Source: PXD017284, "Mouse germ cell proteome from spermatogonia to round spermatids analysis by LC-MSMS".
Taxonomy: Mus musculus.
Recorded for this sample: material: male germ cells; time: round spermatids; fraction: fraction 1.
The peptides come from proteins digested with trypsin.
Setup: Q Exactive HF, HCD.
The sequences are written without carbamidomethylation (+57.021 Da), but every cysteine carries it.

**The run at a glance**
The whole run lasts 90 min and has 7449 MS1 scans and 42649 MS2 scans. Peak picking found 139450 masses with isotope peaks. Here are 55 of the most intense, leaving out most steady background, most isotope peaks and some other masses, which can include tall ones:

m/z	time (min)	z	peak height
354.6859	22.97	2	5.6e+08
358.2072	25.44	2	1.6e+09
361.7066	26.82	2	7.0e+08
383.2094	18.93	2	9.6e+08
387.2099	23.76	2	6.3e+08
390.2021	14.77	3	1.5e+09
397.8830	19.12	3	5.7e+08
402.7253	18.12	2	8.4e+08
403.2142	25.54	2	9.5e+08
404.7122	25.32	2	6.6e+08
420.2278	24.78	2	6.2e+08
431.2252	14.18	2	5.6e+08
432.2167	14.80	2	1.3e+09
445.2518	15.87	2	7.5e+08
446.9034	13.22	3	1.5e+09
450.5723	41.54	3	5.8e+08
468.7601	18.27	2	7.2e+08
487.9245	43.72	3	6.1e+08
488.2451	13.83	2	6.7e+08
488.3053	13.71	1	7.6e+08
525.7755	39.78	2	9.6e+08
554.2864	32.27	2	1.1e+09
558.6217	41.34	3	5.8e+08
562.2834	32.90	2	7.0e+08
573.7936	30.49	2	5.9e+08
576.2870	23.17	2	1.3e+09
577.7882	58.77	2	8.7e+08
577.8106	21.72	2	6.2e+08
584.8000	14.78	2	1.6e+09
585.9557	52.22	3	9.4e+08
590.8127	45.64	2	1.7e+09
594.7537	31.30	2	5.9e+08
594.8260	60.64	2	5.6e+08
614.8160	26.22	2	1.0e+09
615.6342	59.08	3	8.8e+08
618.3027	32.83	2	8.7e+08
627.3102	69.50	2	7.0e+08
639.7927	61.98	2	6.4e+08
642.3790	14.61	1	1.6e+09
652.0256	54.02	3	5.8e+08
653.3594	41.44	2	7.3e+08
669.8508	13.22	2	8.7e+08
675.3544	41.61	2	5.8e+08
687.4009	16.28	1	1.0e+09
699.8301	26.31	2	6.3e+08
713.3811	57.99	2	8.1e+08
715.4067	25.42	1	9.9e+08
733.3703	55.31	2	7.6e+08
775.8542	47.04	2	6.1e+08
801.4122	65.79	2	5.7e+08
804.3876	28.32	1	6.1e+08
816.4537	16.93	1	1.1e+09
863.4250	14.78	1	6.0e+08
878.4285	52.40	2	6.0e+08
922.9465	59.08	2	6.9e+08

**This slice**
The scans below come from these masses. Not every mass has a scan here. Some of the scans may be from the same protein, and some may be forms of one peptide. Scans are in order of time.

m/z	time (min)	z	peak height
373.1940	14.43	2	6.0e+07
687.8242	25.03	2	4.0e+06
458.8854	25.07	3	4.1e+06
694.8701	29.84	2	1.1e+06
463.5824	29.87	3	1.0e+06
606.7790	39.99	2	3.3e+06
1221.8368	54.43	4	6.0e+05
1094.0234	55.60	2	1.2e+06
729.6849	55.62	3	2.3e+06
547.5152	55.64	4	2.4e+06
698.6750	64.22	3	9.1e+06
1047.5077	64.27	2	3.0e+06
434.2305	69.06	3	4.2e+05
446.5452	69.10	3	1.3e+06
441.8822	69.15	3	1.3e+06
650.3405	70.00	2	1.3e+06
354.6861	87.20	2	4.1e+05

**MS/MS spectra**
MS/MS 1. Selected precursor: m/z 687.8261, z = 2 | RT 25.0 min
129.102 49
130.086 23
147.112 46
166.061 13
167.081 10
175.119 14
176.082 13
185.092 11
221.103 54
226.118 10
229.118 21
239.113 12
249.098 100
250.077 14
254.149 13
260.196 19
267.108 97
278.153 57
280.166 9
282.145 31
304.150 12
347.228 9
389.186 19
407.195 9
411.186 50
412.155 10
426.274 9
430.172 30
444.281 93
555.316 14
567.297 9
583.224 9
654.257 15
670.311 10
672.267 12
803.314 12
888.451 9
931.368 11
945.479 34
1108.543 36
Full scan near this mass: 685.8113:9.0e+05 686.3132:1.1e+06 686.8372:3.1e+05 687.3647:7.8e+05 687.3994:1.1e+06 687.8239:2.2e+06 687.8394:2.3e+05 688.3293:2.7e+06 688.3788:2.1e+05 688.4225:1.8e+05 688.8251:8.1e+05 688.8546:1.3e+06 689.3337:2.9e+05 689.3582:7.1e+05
Best candidate: EHYGNAMQPSIK
Posterior probability: 99%
Protein: Phytanoyl-CoA hydroxylase-interacting protein-like (Phyhipl, Q8BGT8)
Fragment matches: 129.10 is y1-H2O | 130.09 is y1-NH3 | 147.11 is y1 | 167.08 is int(PS-H2O) | 185.09 is int(PS) | 226.12 is int(QP) | 239.11 is a2 | 249.10 is b2-H2O | 260.20 is y2 | 267.11 is b2 | 347.23 is y3 | 426.27 is y4-H2O | 430.17 is b3 | 444.28 is y4 | 555.32 is y5-NH3 | 583.22 is b5-H2O | 654.26 is b6-H2O | 672.27 is b6 | 803.31 is b7 | 888.45 is y8 | 931.37 is b8 | 945.48 is y9 | 1108.54 is y10

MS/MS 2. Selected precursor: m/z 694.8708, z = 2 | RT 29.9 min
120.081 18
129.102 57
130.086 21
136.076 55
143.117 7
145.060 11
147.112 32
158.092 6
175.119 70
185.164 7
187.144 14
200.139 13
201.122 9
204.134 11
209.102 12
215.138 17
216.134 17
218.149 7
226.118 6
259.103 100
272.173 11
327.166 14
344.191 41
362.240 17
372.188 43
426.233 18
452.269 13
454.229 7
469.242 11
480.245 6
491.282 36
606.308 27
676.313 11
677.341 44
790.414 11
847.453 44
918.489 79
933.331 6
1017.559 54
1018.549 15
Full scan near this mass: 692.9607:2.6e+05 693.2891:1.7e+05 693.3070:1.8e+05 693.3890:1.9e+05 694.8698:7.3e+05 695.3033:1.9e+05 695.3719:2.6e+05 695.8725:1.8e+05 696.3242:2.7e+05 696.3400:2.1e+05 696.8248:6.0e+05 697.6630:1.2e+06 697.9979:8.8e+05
Best candidate: SGNIVAGIAN(deam)ESKK
Posterior probability: 99%
Protein: GMP synthase [glutamine-hydrolyzing] (Gmps, Q3THK7)
Fragment matches: 129.10 is y1-H2O | 130.09 is y1-NH3 | 145.06 is b2 | 147.11 is y1 | 216.13 is int(SK) | 259.10 is b3 | 344.19 is a4 | 362.24 is y3 | 372.19 is b4 | 454.23 is b5-NH3 | 491.28 is y4 | 606.31 is y5 | 677.34 is y6 | 847.45 is y8 | 918.49 is y9 | 1017.56 is y10

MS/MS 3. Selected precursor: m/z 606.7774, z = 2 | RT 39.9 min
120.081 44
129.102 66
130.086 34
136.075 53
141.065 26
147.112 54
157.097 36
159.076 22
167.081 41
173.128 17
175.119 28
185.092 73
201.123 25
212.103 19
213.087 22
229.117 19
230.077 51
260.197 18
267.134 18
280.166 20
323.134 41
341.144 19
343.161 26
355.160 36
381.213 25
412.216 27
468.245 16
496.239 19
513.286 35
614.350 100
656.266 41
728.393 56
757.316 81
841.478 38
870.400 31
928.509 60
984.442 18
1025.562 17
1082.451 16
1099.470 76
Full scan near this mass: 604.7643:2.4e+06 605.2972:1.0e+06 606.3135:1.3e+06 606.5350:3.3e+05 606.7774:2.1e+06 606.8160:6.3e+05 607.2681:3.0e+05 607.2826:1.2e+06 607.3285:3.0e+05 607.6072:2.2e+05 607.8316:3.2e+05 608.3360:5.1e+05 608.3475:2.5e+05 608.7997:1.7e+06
Best candidate: IN(deam)NITCDSFK
Posterior probability: 99%
Protein: Phytanoyl-CoA hydroxylase-interacting protein-like (Phyhipl, Q8BGT8)
Fragment matches: 120.08 is immonium F | 129.10 is y1-H2O | 130.09 is y1-NH3 | 147.11 is y1 | 201.12 is a2 | 229.12 is b2 | 343.16 is b3 | 381.21 is y3 | 496.24 is y4 | 656.27 is y5 | 757.32 is y6 | 870.40 is y7 | 984.44 is y8 | 1082.45 is y9-NH3 | 1099.47 is y9

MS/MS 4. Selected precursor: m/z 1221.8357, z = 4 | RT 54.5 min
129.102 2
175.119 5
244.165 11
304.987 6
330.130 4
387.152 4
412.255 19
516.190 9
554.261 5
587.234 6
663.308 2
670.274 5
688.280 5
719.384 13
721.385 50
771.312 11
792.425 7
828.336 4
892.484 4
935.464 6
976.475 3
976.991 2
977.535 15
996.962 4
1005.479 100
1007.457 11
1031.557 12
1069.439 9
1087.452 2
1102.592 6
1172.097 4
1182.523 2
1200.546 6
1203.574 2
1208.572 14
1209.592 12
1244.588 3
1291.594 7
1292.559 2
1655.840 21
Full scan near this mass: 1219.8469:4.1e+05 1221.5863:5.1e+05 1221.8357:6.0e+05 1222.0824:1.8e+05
Best candidate: not identified

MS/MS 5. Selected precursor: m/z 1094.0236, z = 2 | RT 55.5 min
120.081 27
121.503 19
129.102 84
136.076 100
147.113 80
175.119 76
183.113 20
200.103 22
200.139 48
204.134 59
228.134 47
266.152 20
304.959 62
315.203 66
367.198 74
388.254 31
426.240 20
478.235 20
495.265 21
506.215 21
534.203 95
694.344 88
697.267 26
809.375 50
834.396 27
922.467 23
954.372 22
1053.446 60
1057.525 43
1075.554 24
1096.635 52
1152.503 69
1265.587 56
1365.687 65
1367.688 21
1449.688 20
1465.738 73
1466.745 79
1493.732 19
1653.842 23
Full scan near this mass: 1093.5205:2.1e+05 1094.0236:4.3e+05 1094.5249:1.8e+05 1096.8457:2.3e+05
Best candidate: DGSHHYEGAVVILDAGAQYGK
Posterior probability: 99%
Protein: GMP synthase [glutamine-hydrolyzing] (Gmps, Q3THK7)
Fragment matches: 129.10 is y1-H2O | 136.08 is immonium Y | 147.11 is y1 | 200.10 is int(AQ) | 204.13 is y2 | 228.13 is int(GAV) | 367.20 is y3 | 478.24 is y4-NH3 | 534.20 is b5 | 694.34 is y7 | 697.27 is b6 | 809.38 is y8 | 922.47 is y9 | 954.37 is b9 | 1053.45 is b10 | 1152.50 is b11 | 1265.59 is b12 | 1653.84 is y16

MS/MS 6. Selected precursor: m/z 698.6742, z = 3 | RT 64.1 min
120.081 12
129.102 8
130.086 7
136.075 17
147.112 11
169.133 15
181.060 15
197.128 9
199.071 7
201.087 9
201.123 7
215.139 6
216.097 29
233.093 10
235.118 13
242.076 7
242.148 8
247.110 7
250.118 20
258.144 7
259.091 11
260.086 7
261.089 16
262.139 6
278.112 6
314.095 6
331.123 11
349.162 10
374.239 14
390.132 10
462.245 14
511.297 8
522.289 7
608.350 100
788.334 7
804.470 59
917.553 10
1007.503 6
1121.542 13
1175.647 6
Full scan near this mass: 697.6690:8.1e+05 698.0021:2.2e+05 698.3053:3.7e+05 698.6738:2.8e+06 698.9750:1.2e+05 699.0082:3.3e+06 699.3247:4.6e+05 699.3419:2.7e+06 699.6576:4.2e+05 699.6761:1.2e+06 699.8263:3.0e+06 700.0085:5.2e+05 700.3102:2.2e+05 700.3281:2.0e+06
Best candidate: SQDSGIAEMEELPVPHNIK
Posterior probability: 99%
Protein: Phytanoyl-CoA hydroxylase-interacting protein-like (Phyhipl, Q8BGT8)
Fragment matches: 129.10 is y1-H2O | 130.09 is y1-NH3 | 147.11 is y1 | 169.13 is int(PV-CO) | 197.13 is int(PV) | 199.07 is b2-NH3 | 201.09 is int(AE) | 216.10 is b2 | 233.09 is int(EM-CO) | 235.12 is int(PH) | 242.08 is int(DSG-H2O) | 242.15 is int(GIA) | 258.14 is int(SGI) | 259.09 is int(EE) | 260.09 is int(DSG) | 261.09 is int(EM) | 314.10 is b3-NH3 | 331.12 is b3 | 349.16 is int(PHN) | 374.24 is y3 | 390.13 is int(EME) | 462.25 is int(PHNI) | 511.30 is y4 | 608.35 is y5 | 788.33 is b8 | 804.47 is y7 | 917.55 is y8 | 1175.65 is y10

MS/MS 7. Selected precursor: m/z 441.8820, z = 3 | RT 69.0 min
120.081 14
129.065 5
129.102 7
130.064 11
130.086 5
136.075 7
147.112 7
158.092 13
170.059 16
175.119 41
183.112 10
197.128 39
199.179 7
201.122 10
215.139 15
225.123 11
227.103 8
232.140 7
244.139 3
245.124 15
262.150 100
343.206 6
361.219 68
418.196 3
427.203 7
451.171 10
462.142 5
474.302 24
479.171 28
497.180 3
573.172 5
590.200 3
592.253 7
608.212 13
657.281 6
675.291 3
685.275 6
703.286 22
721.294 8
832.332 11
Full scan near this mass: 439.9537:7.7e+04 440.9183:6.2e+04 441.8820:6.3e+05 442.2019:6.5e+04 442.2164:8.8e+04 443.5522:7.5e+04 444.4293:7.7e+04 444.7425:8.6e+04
Best candidate: ELDLPEELVSR with an aluminium ion in place of three protons (+23.958 Da); the site is not settled
Posterior probability: 90%
Protein: GMP synthase [glutamine-hydrolyzing] (Gmps, Q3THK7)
Fragment matches: 158.09 is y1-NH3 | 175.12 is y1 | 215.14 is a2 | 225.12 is b2-H2O | 227.10 is int(PE) | 244.14 is y2-H2O | 245.12 is y2-NH3 | 262.15 is y2 | 343.21 is y3-H2O | 361.22 is y3 | 474.30 is y4 | 479.17 is int(D(al)LPE) | 592.25 is b5 | 703.29 is b6-H2O | 721.29 is b6 | 832.33 is b7-H2O

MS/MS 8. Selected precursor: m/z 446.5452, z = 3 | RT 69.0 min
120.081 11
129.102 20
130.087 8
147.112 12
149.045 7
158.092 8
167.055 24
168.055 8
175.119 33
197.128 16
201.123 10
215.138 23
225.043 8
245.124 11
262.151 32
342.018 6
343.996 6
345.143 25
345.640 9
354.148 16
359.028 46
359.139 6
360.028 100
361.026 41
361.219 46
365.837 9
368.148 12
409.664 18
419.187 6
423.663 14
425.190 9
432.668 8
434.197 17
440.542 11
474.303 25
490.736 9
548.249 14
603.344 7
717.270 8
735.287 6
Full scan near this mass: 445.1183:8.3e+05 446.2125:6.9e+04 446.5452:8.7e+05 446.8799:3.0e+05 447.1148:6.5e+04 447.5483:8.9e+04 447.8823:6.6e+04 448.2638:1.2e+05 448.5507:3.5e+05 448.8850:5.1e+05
Relative to scan 7, this peptide measures about 13.99 Da heavier. Shared peaks include scan 7's y1, y2, y3 and y4. Moved by the same mass: scan 7's b6 to 735.29.
Best candidate: ELDLPEELVSR and a calcium ion in place of two protons (+37.947 Da), position not fixed by the fragments
Posterior probability: 90%
Protein: GMP synthase [glutamine-hydrolyzing] (Gmps, Q3THK7)
Fragment matches: 158.09 is y1-NH3 | 175.12 is y1 | 215.14 is a2 | 245.12 is y2-NH3 | 262.15 is y2 | 361.22 is y3 | 365.84 is y9(3+) | 425.19 is y7-H2O(2+) | 434.20 is y7(2+) | 440.54 is precursor-H2O(3+) | 474.30 is y4 | 490.74 is y8(2+) | 548.25 is y9(2+) | 603.34 is y5 | 717.27 is b6-H2O | 735.29 is b6

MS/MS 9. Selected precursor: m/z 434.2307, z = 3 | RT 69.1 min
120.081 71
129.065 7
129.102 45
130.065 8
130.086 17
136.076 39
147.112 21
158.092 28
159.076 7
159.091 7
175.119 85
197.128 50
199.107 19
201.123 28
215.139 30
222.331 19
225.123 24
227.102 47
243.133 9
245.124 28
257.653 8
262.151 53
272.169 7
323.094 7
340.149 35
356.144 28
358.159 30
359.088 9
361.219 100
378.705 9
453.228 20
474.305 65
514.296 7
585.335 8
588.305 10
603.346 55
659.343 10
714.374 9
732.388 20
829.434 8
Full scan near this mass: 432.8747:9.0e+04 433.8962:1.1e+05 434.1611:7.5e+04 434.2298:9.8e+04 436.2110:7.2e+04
Best candidate: ELDLPEELVSR via the M+1 peak
Posterior probability: 99%
Protein: GMP synthase [glutamine-hydrolyzing] (Gmps, Q3THK7)
Fragment matches: 158.09 is y1-NH3 | 175.12 is y1 | 199.11 is int(PE-CO) | 215.14 is a2 | 225.12 is b2-H2O | 227.10 is int(PE) | 243.13 is b2 | 245.12 is y2-NH3 | 262.15 is y2 | 340.15 is b3-H2O | 356.14 is int(PEE) | 358.16 is b3 | 361.22 is y3 | 474.31 is y4 | 585.34 is y5-H2O | 603.35 is y5 | 714.37 is y6-H2O | 732.39 is y6 | 829.43 is y7

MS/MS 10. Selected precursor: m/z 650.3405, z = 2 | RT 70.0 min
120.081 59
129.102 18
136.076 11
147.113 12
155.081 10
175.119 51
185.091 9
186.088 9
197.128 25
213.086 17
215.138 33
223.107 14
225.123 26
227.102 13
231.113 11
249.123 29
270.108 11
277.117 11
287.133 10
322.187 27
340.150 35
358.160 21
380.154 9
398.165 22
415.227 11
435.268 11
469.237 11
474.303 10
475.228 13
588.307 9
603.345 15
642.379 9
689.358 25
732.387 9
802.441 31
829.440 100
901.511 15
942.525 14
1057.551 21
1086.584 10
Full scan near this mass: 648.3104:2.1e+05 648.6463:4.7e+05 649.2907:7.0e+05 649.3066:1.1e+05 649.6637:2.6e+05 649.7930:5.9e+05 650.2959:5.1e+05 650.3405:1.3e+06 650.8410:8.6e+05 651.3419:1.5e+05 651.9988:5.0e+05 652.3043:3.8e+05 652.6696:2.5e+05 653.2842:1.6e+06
Against scan 8, the neutral mass is about 37.95 Da lighter. Recurring here: that scan's y1, y4 and y5. Shifted by that mass, divided by the ion's charge: that scan's y7(2+) to 415.23.
Best candidate: ELDLPEELVSR
Posterior probability: 99%
Protein: GMP synthase [glutamine-hydrolyzing] (Gmps, Q3THK7)
Fragment matches: 175.12 is y1 | 215.14 is a2 | 225.12 is b2-H2O | 227.10 is int(PE) | 340.15 is b3-H2O | 358.16 is b3 | 415.23 is y7(2+) | 474.30 is y4 | 603.35 is y5 | 732.39 is y6 | 829.44 is y7 | 942.53 is y8 | 1057.55 is y9

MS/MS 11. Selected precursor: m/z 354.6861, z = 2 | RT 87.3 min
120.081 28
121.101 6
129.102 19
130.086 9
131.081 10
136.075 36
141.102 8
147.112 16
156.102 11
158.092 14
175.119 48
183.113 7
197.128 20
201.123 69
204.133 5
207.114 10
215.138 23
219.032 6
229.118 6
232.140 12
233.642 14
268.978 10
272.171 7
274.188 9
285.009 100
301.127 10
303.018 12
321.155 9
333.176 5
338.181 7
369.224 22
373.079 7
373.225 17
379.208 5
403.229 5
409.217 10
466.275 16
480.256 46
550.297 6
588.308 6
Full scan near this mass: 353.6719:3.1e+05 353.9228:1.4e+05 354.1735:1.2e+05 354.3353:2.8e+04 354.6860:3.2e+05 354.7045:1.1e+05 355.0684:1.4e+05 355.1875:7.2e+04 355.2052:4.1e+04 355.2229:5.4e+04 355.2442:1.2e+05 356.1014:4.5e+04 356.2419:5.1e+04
Best candidate: ATANFGK
Posterior probability: 80%
Protein: Kinesin-like protein KIF2A (Kif2a, P28740), if the peptide is right
Fragment matches: 120.08 is immonium F | 129.10 is y1-H2O | 130.09 is y1-NH3 | 147.11 is y1 | 204.13 is y2

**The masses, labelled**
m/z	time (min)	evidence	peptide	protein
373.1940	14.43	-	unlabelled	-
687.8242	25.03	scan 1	EHYGNAMQPSIK	Phyhipl
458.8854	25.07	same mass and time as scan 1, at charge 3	EHYGNAMQPSIK	Phyhipl
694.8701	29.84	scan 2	SGNIVAGIAN(deam)ESKK	Gmps
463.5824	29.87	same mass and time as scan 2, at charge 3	SGNIVAGIAN(deam)ESKK	Gmps
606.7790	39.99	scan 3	IN(deam)NITCDSFK	Phyhipl
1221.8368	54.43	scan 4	unlabelled	-
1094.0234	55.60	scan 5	DGSHHYEGAVVILDAGAQYGK	Gmps
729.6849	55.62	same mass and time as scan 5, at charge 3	DGSHHYEGAVVILDAGAQYGK	Gmps
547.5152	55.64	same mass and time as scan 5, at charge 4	DGSHHYEGAVVILDAGAQYGK	Gmps
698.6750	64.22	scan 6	SQDSGIAEMEELPVPHNIK	Phyhipl
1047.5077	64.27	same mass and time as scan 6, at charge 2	SQDSGIAEMEELPVPHNIK	Phyhipl
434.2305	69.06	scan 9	ELDLPEELVSR via the M+1 peak	Gmps
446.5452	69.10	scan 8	ELDLPEELVSR plus a calcium ion in place of two protons (+37.947 Da), site not determined	Gmps
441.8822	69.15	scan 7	ELDLPEELVSR, carrying an aluminium ion in place of three protons (+23.958 Da) at an undetermined site	Gmps
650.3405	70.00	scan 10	ELDLPEELVSR	Gmps
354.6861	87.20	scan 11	ATANFGK (uncertain)	Kif2a, if the peptide is right

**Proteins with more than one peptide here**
- Scans 1, 3 and 6: 3 peptides of Phytanoyl-CoA hydroxylase-interacting protein-like (Phyhipl, Q8BGT8). These scans cover residues 38-66 and 199-210 of its 375 residues.
- Scans 2, 5, 7, 8, 9 and 10: 3 peptides of GMP synthase [glutamine-hydrolyzing] (Gmps, Q3THK7). These scans cover residues 19-39, 170-183 and 425-435 of its 693 residues.